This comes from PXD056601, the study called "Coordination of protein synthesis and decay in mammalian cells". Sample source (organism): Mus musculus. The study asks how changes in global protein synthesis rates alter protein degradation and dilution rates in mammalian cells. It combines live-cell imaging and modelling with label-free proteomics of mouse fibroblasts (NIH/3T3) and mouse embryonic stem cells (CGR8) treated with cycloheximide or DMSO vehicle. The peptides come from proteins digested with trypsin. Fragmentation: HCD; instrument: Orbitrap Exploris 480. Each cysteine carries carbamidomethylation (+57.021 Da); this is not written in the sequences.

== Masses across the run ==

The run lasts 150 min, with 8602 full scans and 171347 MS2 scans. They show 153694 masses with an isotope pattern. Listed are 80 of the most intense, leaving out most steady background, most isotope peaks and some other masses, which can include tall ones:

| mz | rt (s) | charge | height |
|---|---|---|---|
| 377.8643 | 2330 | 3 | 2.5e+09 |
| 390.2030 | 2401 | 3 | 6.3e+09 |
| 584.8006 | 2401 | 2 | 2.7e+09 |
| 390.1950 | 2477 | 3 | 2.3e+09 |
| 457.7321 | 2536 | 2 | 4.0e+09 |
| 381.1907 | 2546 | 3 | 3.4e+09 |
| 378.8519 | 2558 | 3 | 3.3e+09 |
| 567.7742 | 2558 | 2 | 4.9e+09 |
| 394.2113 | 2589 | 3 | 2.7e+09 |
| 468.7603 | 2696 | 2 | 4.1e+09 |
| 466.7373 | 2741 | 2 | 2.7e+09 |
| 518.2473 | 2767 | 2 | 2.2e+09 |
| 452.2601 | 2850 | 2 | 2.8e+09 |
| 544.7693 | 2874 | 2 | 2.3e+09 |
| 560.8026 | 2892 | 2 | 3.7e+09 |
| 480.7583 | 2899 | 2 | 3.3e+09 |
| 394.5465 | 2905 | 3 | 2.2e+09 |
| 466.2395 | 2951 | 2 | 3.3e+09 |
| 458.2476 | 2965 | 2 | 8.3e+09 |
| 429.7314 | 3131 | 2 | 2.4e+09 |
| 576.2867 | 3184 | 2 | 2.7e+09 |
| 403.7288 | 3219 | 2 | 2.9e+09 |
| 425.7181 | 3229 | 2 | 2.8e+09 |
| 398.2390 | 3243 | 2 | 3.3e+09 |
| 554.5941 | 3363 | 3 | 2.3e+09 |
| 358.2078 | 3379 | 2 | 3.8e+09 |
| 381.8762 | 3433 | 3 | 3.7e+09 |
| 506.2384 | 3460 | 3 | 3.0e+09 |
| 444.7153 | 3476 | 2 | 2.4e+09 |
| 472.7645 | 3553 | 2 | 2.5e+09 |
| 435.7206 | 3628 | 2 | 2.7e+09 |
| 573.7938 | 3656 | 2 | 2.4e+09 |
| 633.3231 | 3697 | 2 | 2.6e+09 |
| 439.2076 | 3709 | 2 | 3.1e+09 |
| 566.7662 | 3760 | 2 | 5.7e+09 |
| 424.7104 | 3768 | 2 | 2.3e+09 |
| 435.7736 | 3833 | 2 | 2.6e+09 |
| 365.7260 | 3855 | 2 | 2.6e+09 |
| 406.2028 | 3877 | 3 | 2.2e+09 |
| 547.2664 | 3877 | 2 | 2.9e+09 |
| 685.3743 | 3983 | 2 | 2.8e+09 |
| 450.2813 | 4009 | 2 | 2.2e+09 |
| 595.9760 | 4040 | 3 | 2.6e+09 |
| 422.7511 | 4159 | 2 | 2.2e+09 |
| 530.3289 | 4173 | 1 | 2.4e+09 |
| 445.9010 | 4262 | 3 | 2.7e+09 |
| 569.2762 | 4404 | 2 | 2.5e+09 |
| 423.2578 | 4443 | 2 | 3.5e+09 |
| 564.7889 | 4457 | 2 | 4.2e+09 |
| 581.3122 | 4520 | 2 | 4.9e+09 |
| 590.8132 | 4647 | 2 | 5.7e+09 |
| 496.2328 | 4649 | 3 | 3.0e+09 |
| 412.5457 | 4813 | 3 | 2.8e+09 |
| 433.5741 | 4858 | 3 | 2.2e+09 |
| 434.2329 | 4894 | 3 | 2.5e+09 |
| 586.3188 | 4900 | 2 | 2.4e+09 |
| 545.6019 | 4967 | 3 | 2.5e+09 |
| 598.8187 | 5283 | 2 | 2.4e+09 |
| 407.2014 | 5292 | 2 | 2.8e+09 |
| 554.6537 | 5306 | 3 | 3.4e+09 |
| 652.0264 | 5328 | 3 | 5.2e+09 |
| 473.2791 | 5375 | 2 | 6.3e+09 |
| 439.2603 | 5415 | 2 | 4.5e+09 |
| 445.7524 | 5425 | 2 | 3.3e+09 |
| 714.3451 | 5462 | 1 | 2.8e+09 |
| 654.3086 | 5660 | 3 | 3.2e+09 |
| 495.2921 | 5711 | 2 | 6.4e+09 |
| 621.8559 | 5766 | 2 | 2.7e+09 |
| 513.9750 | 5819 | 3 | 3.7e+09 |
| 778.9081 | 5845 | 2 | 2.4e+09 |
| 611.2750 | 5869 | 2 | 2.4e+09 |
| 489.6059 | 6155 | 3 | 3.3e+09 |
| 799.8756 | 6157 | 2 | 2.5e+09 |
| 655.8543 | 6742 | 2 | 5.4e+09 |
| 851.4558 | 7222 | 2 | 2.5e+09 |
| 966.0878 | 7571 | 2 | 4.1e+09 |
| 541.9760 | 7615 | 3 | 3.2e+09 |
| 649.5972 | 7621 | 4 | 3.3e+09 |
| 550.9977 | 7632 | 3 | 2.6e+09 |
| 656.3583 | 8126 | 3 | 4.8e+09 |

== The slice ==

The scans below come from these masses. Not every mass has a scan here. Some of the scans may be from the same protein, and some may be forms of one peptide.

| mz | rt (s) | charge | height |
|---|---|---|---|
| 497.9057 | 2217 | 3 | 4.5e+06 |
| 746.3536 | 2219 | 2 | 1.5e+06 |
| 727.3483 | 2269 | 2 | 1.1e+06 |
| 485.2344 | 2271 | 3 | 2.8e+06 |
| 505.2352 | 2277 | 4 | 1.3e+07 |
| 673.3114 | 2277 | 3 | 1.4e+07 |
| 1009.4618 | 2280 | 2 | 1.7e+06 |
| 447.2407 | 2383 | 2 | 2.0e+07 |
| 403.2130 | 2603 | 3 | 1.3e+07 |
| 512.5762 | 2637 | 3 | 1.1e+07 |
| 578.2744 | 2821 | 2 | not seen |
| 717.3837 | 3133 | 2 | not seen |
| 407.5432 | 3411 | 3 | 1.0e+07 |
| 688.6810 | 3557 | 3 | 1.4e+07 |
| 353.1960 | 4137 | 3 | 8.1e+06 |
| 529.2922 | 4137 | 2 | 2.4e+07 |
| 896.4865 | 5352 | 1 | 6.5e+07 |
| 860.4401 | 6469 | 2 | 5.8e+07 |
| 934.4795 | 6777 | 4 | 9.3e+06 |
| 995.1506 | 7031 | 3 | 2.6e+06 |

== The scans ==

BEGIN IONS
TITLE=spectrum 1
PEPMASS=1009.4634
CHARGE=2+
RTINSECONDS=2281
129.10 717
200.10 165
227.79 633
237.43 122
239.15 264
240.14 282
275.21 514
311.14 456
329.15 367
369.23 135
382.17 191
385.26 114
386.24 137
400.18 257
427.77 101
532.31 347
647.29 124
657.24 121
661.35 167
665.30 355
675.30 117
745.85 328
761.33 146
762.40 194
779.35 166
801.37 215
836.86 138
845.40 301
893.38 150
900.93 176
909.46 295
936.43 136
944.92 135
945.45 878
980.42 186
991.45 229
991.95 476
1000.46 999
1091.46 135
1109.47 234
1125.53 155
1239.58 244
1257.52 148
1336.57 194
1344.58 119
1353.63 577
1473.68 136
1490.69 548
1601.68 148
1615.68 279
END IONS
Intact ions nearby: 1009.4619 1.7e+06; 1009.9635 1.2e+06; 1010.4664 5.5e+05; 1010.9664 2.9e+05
Shortlist:
1) EAQAQHNNSEFTEEQKK, confident
From: Axin interactor, dorsalization-associated protein (Aida, Q8C4Q6)
Peak labels: 275.21 [y2], 532.31 [y4], 661.35 [y5], 762.40 [y6], 909.46 [y7], 1125.53 [y9], 1239.58 [y10], 1353.63 [y11], 1490.69 [y12], 745.85 [y12++], 845.40 [y14++], 329.15 [b3], 400.18 [b4], 665.30 [b6], 779.35 [b7], 893.38 [b8], 980.42 [b9], 1109.47 [b10], 1615.68 [b14], 129.10 [y1-H2O], 386.24 [y3-NH3], 1473.68 [y12-NH3], 801.37 [y13-NH3++], 900.93 [y15-NH3++], 936.43 [y16-NH3++], 311.14 [b3-H2O], 382.17 [b4-H2O], 647.29 [b6-H2O], 761.33 [b7-H2O], 1091.46 [b10-H2O], 1000.46 [precursor-H2O++], 200.10 [int AQ]

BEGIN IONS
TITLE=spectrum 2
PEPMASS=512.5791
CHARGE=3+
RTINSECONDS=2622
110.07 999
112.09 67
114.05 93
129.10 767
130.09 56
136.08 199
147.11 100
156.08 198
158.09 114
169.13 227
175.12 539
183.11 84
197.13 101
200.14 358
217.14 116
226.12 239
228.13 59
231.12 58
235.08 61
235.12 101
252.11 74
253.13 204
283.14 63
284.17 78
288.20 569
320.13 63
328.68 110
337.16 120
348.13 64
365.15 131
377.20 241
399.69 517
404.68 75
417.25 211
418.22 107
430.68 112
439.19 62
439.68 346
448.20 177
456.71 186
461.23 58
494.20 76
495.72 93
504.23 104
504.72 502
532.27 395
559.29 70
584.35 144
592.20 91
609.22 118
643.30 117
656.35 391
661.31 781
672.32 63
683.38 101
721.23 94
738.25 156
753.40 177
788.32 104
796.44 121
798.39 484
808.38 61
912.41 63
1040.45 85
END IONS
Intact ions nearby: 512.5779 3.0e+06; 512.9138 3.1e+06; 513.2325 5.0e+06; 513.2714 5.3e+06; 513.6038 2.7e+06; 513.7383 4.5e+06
Shortlist:
1) GNKPVSYEEAHAPH, likely
From: Small ribosomal subunit protein uS3m (Mrps24, Q9CQV5), if the peptide is right
Peak labels: 156.08 [y1], 253.13 [y2], 461.23 [y4], 231.12 [y4++], 532.27 [y5], 661.31 [y6], 1040.45 [y9], 643.30 [y6-H2O], 283.14 [b3-NH3], 110.07 [imm(H)], 136.08 [imm(Y)]

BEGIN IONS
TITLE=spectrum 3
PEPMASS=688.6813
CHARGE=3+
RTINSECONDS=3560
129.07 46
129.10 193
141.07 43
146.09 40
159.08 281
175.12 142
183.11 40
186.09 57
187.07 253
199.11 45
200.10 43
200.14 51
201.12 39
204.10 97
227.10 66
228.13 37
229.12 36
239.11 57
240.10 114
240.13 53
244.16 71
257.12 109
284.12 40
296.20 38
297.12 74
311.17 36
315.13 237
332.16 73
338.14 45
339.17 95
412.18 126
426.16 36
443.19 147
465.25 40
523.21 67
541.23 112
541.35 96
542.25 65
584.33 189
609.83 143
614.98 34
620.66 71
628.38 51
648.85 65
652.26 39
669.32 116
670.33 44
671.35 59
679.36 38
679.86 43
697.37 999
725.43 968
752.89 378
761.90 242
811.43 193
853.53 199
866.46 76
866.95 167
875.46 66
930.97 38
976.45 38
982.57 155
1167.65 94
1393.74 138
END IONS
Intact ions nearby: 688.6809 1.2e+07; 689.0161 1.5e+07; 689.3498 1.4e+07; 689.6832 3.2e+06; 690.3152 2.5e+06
Shortlist:
1) DAQQVEPEGQEKPSPAVVR, confident
From: Protein PRRC2C (Prrc2c, Q3TLH4)
Peak labels: 175.12 [y1], 541.35 [y5], 628.38 [y6], 725.43 [y7], 853.53 [y8], 982.57 [y9], 1167.65 [y11], 584.33 [y11++], 648.85 [y12++], 1393.74 [y13], 697.37 [y13++], 761.90 [y14++], 811.43 [y15++], 875.46 [y16++], 187.07 [b2], 315.13 [b3], 443.19 [b4], 542.25 [b5], 752.89 [y14-H2O++], 866.46 [y16-H2O++], 866.95 [y16-NH3++], 930.97 [y17-NH3++], 297.12 [b3-H2O], 426.16 [b4-NH3], 159.08 [a2], 186.09 [int GQ], 199.11 [int EP-CO], 200.10 [int AQ], 200.14 [int QV-CO], 201.12 [int VE-CO], 227.10 [int EP], 228.13 [int QV], 229.12 [int VE], 257.12 [int QQ], 284.12 [int PEG], 412.18 [int PEGQ], 541.23 [int PEGQE], 669.32 [int PEGQEK]

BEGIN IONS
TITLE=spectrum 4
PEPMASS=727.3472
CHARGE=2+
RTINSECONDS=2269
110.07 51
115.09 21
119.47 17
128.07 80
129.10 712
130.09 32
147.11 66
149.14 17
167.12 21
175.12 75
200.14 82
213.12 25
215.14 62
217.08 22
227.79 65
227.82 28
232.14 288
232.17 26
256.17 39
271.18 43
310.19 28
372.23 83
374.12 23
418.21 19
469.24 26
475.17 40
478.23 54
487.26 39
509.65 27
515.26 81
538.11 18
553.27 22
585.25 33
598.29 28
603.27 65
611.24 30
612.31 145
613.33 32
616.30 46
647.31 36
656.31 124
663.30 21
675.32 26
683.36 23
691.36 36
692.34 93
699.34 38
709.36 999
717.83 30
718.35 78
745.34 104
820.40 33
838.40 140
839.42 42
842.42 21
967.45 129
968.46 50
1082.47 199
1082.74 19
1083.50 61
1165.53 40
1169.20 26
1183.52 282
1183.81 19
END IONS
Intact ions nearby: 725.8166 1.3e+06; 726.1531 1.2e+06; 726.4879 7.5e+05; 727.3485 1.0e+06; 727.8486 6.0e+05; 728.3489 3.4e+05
Shortlist:
1) AAKTDEEPPPADGR, confident
From: Uncharacterized protein KIAA1143 homolog (Q8K039)
Peak labels: 175.12 [y1], 232.14 [y2], 418.21 [y4], 515.26 [y5], 612.31 [y6], 709.36 [y7], 838.40 [y8], 967.45 [y9], 1082.47 [y10], 1183.52 [y11], 656.31 [y12++], 271.18 [b3], 372.23 [b4], 487.26 [b5], 616.30 [b6], 745.34 [b7], 691.36 [y7-H2O], 692.34 [y7-NH3], 820.40 [y8-H2O], 1165.53 [y11-H2O], 647.31 [y12-H2O++], 469.24 [b5-H2O], 598.29 [b6-H2O], 603.27 [b12-NH3++], 115.09 [a2], 718.35 [precursor-H2O++], 200.14 [int AK], 475.17 [int TDEE], 478.23 [int PPPAD]

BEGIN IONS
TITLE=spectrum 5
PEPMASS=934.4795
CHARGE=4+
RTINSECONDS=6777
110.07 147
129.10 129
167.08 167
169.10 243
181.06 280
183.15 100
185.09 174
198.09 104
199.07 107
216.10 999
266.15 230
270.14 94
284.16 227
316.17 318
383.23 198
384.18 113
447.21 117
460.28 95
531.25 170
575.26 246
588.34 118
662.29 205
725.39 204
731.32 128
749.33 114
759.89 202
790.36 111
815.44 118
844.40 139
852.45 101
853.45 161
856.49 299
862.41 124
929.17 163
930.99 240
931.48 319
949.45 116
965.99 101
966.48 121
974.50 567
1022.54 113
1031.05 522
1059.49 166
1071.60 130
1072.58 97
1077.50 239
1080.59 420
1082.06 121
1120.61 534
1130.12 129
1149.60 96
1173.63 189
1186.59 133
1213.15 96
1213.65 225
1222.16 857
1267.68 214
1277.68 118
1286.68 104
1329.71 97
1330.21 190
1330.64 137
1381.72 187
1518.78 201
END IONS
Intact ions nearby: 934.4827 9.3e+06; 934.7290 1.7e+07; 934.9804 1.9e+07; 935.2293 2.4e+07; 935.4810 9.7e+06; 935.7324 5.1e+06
Shortlist:
1) SQPAFMQSSLSQPSVVLSGTAIHNFPAVQHQELAK, confident
From: Protein PRRC2C (Prrc2c, Q3TLH4)
Peak labels: 460.28 [y4], 588.34 [y5], 725.39 [y6], 853.45 [y7], 1120.61 [y10], 1267.68 [y11], 1381.72 [y12], 1518.78 [y13], 759.89 [y13++], 930.99 [y17++], 974.50 [y18++], 1031.05 [y19++], 1080.59 [y20++], 1130.12 [y21++], 1173.63 [y22++], 1222.16 [y23++], 1329.71 [y25++], 216.10 [b2], 384.18 [b4], 531.25 [b5], 662.29 [b6], 790.36 [b7], 1077.50 [b10], 129.10 [y1-H2O], 965.99 [y18-NH3++], 1022.54 [y19-NH3++], 1213.15 [y23-H2O++], 1213.65 [y23-NH3++], 1277.68 [y24-NH3++], 198.09 [b2-H2O], 199.07 [b2-NH3], 1059.49 [b10-H2O], 167.08 [int PS-H2O], 169.10 [int PA], 185.09 [int PS], 266.15 [int PSV-H2O], 284.16 [int PSV], 316.17 [int PAF], 383.23 [int PSVV], 447.21 [int PAFM], 575.26 [int PAFMQ], 110.07 [imm(H)], 1330.21 [y25++ isotope]

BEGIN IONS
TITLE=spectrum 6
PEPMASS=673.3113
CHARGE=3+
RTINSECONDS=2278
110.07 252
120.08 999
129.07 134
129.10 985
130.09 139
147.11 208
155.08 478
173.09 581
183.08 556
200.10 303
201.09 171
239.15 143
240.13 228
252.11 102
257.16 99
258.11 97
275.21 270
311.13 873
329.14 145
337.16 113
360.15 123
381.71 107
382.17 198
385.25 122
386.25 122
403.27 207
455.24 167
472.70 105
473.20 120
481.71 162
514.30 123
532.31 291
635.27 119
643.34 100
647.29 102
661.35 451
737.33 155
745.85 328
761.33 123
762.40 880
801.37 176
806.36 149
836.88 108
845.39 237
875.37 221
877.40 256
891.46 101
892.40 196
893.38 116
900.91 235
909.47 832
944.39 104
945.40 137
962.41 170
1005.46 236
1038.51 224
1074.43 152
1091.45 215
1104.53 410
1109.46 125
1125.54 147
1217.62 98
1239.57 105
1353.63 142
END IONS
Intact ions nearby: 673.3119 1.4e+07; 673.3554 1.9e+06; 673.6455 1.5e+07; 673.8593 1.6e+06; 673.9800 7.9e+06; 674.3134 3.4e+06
Same neutral mass as scan 1, at another charge and at about the same time. Shared peaks include scan 1's y5, y6, y7, y9, y10, y11, y12++ and y14++.
Shortlist:
1) EAQAQHNNSEFTEEQKK, confident
From: Axin interactor, dorsalization-associated protein (Aida, Q8C4Q6)
Peak labels: 147.11 [y1], 275.21 [y2], 403.27 [y3], 532.31 [y4], 661.35 [y5], 762.40 [y6], 909.47 [y7], 455.24 [y7++], 1038.51 [y8], 1125.54 [y9], 1239.57 [y10], 1353.63 [y11], 745.85 [y12++], 845.39 [y14++], 201.09 [b2], 329.14 [b3], 893.38 [b8], 1109.46 [b10], 129.10 [y1-H2O], 130.09 [y1-NH3], 385.25 [y3-H2O], 514.30 [y4-H2O], 643.34 [y5-H2O], 891.46 [y7-H2O], 737.33 [y12-NH3++], 801.37 [y13-NH3++], 836.88 [y14-NH3++], 900.91 [y15-NH3++], 183.08 [b2-H2O], 311.13 [b3-H2O], 382.17 [b4-H2O], 647.29 [b6-H2O], 761.33 [b7-H2O], 875.37 [b8-H2O], 962.41 [b9-H2O], 481.71 [b9-H2O++], 1091.45 [b10-H2O], 173.09 [a2], 200.10 [int AQ], 252.11 [int HN], 257.16 [int QK], 258.11 [int EQ], 110.07 [imm(H)], 120.08 [imm(F)]

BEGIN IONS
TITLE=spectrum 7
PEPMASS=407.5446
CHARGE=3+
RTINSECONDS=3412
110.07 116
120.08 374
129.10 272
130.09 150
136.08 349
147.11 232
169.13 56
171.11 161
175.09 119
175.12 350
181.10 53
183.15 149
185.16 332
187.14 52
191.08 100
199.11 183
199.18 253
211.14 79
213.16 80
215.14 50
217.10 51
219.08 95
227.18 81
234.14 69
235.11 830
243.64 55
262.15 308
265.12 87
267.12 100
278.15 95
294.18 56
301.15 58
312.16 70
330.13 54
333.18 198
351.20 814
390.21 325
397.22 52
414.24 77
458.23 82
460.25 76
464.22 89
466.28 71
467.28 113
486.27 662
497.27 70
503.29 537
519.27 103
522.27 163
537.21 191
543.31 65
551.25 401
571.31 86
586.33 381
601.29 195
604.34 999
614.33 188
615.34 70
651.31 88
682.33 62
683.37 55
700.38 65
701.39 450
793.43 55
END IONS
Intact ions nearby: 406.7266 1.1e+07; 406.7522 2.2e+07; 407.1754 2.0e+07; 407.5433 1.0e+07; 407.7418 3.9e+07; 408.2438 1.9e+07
Shortlist:
1) KGDLTAEEVMK, probable
From: Uncharacterized protein KIAA1143 homolog (Q8K039)
Peak labels: 147.11 [y1], 278.15 [y2], 301.15 [b3], 414.24 [b4], 586.33 [b6], 129.10 [y1-H2O], 130.09 [y1-NH3], 199.11 [b4-NH3++], 497.27 [b5-H2O]

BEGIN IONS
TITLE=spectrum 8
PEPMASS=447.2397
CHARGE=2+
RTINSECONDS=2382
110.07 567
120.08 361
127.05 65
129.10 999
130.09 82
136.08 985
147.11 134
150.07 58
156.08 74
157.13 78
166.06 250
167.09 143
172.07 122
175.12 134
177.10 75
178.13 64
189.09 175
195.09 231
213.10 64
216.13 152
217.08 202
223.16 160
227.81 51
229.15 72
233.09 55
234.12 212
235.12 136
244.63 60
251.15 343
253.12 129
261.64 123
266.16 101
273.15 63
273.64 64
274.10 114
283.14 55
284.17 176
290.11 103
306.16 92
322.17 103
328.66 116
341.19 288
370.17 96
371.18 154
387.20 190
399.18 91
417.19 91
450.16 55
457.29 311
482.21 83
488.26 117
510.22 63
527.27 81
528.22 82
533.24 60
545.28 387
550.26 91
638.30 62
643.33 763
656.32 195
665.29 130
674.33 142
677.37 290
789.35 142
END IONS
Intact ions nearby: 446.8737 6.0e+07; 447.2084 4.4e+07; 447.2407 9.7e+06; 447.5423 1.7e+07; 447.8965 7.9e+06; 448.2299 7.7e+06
Shortlist:
1) HIMEVHK, likely
From: PR domain zinc finger protein 15 (Prdm15, E9Q8T2), if the peptide is right
Peak labels: 147.11 [y1], 284.17 [y2], 643.33 [y5], 322.17 [y5++], 251.15 [b2], 129.10 [y1-H2O], 130.09 [y1-NH3], 266.16 [y2-H2O], 223.16 [a2], 110.07 [imm(H)]
Likely interfering peptide: SKGNYDEGFGHK, 3+, precursor 446.87. Ions: 216.13 [b2], 341.19 [y3], 387.20 [b4], 488.26 [y4], 545.28 [y5], 550.26 [b5], 665.29 [b6], 674.33 [y6], 789.35 [y7]

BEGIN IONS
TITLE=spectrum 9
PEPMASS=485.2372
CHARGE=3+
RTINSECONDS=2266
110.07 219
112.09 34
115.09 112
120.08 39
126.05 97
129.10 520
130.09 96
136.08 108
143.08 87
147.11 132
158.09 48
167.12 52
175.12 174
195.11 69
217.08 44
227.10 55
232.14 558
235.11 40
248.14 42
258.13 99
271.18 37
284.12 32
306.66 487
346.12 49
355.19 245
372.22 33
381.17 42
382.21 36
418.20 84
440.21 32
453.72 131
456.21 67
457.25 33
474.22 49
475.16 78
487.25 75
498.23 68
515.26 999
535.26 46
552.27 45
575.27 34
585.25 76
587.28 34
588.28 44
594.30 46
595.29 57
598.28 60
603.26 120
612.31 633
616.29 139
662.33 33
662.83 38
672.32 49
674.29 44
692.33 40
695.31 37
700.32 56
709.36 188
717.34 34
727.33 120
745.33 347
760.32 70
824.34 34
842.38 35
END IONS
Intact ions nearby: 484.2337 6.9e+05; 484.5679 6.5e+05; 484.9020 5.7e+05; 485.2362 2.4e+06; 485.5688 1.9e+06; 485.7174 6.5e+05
Same neutral mass as scan 4, at another charge and at about the same time. Shared peaks include that scan's b6, b7, y1, y2, y4, y5, y6 and y7.
Shortlist:
1) AAKTDEEPPPADGR, confident
From: Uncharacterized protein KIAA1143 homolog (Q8K039)
Peak labels: 175.12 [y1], 232.14 [y2], 418.20 [y4], 515.26 [y5], 258.13 [y5++], 612.31 [y6], 306.66 [y6++], 709.36 [y7], 355.19 [y7++], 143.08 [b2], 271.18 [b3], 372.22 [b4], 487.25 [b5], 616.29 [b6], 745.33 [b7], 158.09 [y1-NH3], 498.23 [y5-NH3], 594.30 [y6-H2O], 692.33 [y7-NH3], 598.28 [b6-H2O], 727.33 [b7-H2O], 115.09 [a2], 717.34 [a7], 167.12 [int PP-CO], 195.11 [int PP], 217.08 [int TD], 227.10 [int EP], 284.12 [int PAD], 346.12 [int TDE], 381.17 [int PPAD], 474.22 [int KTDE], 112.09 [imm(R-NH3)]

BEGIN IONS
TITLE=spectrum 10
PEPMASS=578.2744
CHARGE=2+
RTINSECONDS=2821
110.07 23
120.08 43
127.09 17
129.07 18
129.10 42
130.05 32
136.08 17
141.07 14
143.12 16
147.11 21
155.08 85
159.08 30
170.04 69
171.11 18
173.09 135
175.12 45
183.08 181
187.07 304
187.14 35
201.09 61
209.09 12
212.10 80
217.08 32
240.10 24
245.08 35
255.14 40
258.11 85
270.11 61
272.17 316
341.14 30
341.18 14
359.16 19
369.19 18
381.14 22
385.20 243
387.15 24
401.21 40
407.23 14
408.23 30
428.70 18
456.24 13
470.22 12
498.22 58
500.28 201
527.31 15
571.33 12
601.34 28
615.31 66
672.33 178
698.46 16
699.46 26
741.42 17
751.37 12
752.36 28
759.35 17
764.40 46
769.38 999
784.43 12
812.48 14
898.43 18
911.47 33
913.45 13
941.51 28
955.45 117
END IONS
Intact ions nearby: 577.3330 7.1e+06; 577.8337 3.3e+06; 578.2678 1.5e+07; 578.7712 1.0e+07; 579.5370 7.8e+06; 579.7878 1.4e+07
Shortlist:
1) DEFYNRPSK, probable
From: Transport and Golgi organization 2 homolog (Tango2, P54797)
Peak labels: 147.11 [y1], 601.34 [y5], 764.40 [y6], 911.47 [y7], 245.08 [b2], 129.10 [y1-H2O], 217.08 [a2], 120.08 [imm(F)], 136.08 [imm(Y)]
Likely interfering peptide: EAGEPGDVEPR, 2+, precursor 578.27. Ions: 175.12 [y1], 201.09 [b2], 258.11 [b3], 272.17 [y2], 387.15 [b4], 401.21 [y3], 500.28 [y4], 615.31 [y5], 672.33 [y6], 769.38 [y7], 898.43 [y8], 955.45 [y9]

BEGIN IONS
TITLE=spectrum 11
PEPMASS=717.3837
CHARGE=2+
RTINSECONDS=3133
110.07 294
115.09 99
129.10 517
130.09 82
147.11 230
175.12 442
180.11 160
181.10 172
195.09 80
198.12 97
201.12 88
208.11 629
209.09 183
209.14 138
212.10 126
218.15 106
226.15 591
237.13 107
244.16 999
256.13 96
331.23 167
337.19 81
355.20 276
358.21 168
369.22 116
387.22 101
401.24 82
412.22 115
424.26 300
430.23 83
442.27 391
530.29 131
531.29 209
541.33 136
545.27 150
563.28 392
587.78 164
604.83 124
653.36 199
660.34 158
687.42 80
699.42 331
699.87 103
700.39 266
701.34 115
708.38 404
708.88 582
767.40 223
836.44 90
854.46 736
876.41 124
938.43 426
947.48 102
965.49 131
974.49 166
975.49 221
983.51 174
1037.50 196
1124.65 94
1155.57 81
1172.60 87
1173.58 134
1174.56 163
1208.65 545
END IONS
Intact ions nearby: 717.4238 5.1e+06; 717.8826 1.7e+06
Shortlist:
1) QPPKEPSEVPTPK, confident
From: a variant or close relative of High mobility group protein HMG-I/HMG-Y (Hmga1, P17095)
Peak labels: 147.11 [y1], 244.16 [y2], 442.27 [y4], 541.33 [y5], 854.46 [y8], 983.51 [y9], 1208.65 [y11], 604.83 [y11++], 653.36 [y12++], 129.10 [y1-H2O], 130.09 [y1-NH3], 226.15 [y2-H2O], 424.26 [y4-H2O], 836.44 [y8-H2O], 965.49 [y9-H2O], 208.11 [b2-H2O], 209.09 [b2-NH3], 563.28 [b5-NH3], 660.34 [b6-NH3], 876.41 [b8-NH3], 974.49 [b9-H2O], 975.49 [b9-NH3], 1172.60 [b11-H2O], 1173.58 [b11-NH3], 198.12 [a2], 708.38 [precursor-H2O++], 708.88 [precursor-NH3++], 337.19 [int PKE-H2O], 355.20 [int PKE]

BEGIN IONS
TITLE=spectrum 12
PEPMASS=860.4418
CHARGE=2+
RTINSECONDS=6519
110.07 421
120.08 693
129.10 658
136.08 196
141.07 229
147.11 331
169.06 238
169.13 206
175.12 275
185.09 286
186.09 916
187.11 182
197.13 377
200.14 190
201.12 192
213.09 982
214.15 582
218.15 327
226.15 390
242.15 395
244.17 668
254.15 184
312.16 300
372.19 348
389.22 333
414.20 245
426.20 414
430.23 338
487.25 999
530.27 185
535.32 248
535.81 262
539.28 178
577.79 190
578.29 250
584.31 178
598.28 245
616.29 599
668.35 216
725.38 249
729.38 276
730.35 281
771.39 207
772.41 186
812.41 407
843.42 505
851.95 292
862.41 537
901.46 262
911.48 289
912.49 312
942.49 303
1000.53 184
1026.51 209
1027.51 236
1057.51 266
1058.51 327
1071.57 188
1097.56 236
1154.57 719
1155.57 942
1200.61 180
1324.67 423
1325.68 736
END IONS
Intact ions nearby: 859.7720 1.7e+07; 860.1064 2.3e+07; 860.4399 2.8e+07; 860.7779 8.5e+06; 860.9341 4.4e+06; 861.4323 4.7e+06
Shortlist:
1) QLFMEAVEQSEALPK, probable
From: Transport and Golgi organization 2 homolog (Tango2, P54797)
Peak labels: 147.11 [y1], 244.17 [y2], 772.41 [y7], 901.46 [y8], 1000.53 [y9], 1071.57 [y10], 1200.61 [y11], 242.15 [b2], 389.22 [b3], 129.10 [y1-H2O], 226.15 [y2-H2O], 372.19 [b3-NH3], 214.15 [a2], 120.08 [imm(F)]

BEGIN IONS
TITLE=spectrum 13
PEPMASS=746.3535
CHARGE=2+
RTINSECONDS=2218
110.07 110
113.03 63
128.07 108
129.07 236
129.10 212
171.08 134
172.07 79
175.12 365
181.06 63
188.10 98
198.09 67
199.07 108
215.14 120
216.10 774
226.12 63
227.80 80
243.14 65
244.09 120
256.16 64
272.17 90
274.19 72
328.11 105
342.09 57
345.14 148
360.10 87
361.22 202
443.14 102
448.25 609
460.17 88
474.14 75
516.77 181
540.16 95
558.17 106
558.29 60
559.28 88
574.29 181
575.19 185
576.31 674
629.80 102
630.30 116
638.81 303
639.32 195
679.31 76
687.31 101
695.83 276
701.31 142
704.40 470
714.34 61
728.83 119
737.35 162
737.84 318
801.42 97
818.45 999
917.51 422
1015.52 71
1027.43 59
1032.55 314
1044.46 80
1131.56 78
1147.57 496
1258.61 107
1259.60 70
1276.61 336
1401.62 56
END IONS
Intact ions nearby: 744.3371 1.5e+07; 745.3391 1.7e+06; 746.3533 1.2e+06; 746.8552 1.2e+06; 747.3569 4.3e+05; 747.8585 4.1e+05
Shortlist:
1) TNEDDVNKQSSVR, confident
From: Uncharacterized protein KIAA1143 homolog (Q8K039)
Peak labels: 175.12 [y1], 274.19 [y2], 361.22 [y3], 448.25 [y4], 576.31 [y5], 704.40 [y6], 818.45 [y7], 917.51 [y8], 1032.55 [y9], 516.77 [y9++], 1147.57 [y10], 574.29 [y10++], 1276.61 [y11], 638.81 [y11++], 695.83 [y12++], 216.10 [b2], 345.14 [b3], 460.17 [b4], 575.19 [b5], 1044.46 [b9], 558.29 [y5-H2O], 559.28 [y5-NH3], 801.42 [y7-NH3], 1015.52 [y9-NH3], 1258.61 [y11-H2O], 1259.60 [y11-NH3], 629.80 [y11-H2O++], 630.30 [y11-NH3++], 687.31 [y12-NH3++], 198.09 [b2-H2O], 199.07 [b2-NH3], 328.11 [b3-NH3], 443.14 [b4-NH3], 558.17 [b5-NH3], 1027.43 [b9-NH3], 188.10 [a2], 737.35 [precursor-H2O++], 737.84 [precursor-NH3++], 243.14 [int NK], 244.09 [int NE], 342.09 [int EDD-H2O], 360.10 [int EDD], 474.14 [int NEDD]

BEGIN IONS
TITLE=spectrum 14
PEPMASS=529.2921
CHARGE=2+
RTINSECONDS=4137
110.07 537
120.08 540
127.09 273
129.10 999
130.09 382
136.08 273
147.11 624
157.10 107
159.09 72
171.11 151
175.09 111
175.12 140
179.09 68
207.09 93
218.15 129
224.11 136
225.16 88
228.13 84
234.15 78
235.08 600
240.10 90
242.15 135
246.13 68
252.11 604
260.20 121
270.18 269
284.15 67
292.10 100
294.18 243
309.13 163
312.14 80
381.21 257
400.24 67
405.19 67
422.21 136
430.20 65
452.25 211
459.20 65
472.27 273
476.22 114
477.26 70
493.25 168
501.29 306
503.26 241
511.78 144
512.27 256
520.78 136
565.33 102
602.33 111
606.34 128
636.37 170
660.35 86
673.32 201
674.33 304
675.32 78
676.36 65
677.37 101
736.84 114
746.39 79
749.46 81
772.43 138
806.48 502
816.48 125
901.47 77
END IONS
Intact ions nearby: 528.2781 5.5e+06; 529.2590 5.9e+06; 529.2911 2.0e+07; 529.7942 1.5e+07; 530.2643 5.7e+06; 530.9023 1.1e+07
Shortlist:
1) NHGLALASFK, confident
From: tRNA-splicing endonuclease subunit Sen34 (Tsen34, Q8BMZ5)
Peak labels: 147.11 [y1], 294.18 [y2], 381.21 [y3], 452.25 [y4], 565.33 [y5], 636.37 [y6], 749.46 [y7], 806.48 [y8], 472.27 [y9++], 252.11 [b2], 309.13 [b3], 422.21 [b4], 493.25 [b5], 606.34 [b6], 677.37 [b7], 129.10 [y1-H2O], 130.09 [y1-NH3], 235.08 [b2-NH3], 292.10 [b3-NH3], 405.19 [b4-NH3], 476.22 [b5-NH3], 660.35 [b7-NH3], 746.39 [b8-H2O], 224.11 [a2], 520.78 [precursor-NH3++], 171.11 [int GL], 242.15 [int GLA], 110.07 [imm(H)], 120.08 [imm(F)]

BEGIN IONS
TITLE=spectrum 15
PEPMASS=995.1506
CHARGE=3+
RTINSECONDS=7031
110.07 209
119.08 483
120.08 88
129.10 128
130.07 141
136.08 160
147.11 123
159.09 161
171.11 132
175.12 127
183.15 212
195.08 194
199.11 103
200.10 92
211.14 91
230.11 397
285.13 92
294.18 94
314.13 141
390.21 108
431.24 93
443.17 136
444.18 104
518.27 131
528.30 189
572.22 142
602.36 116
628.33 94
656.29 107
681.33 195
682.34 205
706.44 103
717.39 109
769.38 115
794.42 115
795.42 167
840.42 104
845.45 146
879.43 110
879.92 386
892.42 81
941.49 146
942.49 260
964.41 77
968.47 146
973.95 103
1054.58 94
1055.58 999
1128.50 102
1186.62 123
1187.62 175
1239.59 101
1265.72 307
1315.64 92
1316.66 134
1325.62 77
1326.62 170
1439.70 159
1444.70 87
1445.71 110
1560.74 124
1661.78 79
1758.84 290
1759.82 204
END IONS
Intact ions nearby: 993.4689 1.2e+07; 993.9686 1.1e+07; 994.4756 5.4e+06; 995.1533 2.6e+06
Shortlist:
1) FHAHYIAQCWSAEDPIPLQDLVSAGR via the M+2 peak, confident
From: tRNA-splicing endonuclease subunit Sen34 (Tsen34, Q8BMZ5)
Peak labels: 175.12 [y1], 390.21 [y4], 602.36 [y6], 717.39 [y7], 845.45 [y8], 1055.58 [y10], 528.30 [y10++], 1265.72 [y12], 285.13 [b2], 656.29 [b5], 769.38 [b6], 840.42 [b7], 968.47 [b8], 1128.50 [b9], 110.07 [imm(H)], 120.08 [imm(F)], 136.08 [imm(Y)], 159.09 [imm(W)]

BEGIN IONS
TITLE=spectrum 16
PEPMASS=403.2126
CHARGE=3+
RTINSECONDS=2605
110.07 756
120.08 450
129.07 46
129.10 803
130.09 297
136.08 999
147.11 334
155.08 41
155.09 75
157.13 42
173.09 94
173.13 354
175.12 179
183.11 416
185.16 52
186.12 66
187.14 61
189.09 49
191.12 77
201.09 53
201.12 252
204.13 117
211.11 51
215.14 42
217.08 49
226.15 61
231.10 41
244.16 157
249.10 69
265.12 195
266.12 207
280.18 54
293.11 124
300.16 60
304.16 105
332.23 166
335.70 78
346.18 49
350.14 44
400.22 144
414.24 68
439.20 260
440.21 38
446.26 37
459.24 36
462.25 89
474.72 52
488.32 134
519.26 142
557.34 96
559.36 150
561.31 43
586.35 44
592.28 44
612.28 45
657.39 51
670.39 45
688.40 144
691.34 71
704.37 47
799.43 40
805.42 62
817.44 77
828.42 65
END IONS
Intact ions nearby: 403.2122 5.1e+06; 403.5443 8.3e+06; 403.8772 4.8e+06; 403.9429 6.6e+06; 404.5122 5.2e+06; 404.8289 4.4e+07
Shortlist:
1) HQPVHYDAIK, confident
From: tRNA-dihydrouridine(20a/20b) synthase [NAD(P)+]-like (Dus4l, Q32M08)
Peak labels: 147.11 [y1], 446.26 [y4], 266.12 [b2], 462.25 [b4], 300.16 [b5++], 439.20 [b7++], 474.72 [b8++], 129.10 [y1-H2O], 130.09 [y1-NH3], 828.42 [y7-NH3], 249.10 [b2-NH3], 350.14 [int YDA], 612.28 [int PVHYD], 110.07 [imm(H)], 136.08 [imm(Y)]

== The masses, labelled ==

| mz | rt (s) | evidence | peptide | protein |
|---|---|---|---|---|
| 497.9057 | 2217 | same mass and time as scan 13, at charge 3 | TNEDDVNKQSSVR | Uncharacterized protein KIAA1143 homolog (Q8K039) |
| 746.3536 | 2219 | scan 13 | TNEDDVNKQSSVR | Uncharacterized protein KIAA1143 homolog (Q8K039) |
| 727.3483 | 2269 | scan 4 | AAKTDEEPPPADGR | Uncharacterized protein KIAA1143 homolog (Q8K039) |
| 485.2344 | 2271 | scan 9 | AAKTDEEPPPADGR | Uncharacterized protein KIAA1143 homolog (Q8K039) |
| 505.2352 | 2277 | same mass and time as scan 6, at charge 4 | EAQAQHNNSEFTEEQKK | Aida |
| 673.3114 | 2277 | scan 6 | EAQAQHNNSEFTEEQKK | Aida |
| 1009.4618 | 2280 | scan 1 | EAQAQHNNSEFTEEQKK | Aida |
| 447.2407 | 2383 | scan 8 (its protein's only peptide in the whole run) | HIMEVHK (uncertain) | Prdm15, if the peptide is right (rests on one peptide) |
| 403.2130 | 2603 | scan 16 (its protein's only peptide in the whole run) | HQPVHYDAIK | Dus4l (rests on one peptide) |
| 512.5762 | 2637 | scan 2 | GNKPVSYEEAHAPH (uncertain) | Mrps24, if the peptide is right |
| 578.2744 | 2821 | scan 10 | DEFYNRPSK | Tango2 |
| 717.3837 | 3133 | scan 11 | QPPKEPSEVPTPK | a variant or close relative of Hmga1 |
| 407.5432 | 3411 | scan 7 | KGDLTAEEVMK | Uncharacterized protein KIAA1143 homolog (Q8K039) |
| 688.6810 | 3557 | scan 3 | DAQQVEPEGQEKPSPAVVR | Prrc2c |
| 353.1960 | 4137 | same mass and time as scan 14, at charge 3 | NHGLALASFK | Tsen34 |
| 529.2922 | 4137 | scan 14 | NHGLALASFK | Tsen34 |
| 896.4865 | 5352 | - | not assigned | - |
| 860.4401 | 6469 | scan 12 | QLFMEAVEQSEALPK | Tango2 |
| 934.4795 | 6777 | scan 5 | SQPAFMQSSLSQPSVVLSGTAIHNFPAVQHQELAK | Prrc2c |
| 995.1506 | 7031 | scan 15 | FHAHYIAQCWSAEDPIPLQDLVSAGR via the M+2 peak | Tsen34 |

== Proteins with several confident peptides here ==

- Scans 3 and 5: 2 peptides of Protein PRRC2C (Prrc2c, Q3TLH4). These scans cover residues 2082-2100 and 2421-2455 of its 2846 residues.
- Scans 4, 7, 9 and 13: 3 peptides of Uncharacterized protein KIAA1143 homolog (Q8K039). These scans cover residues 64-74, 81-94 and 121-133 of its 155 residues.
- Scans 10 and 12: 2 peptides of Transport and Golgi organization 2 homolog (Tango2, P54797). These scans cover residues 27-35 and 172-186 of its 276 residues.
- Scans 14 and 15: 2 peptides of tRNA-splicing endonuclease subunit Sen34 (Tsen34, Q8BMZ5). These scans cover residues 78-87 and 260-285 of its 316 residues.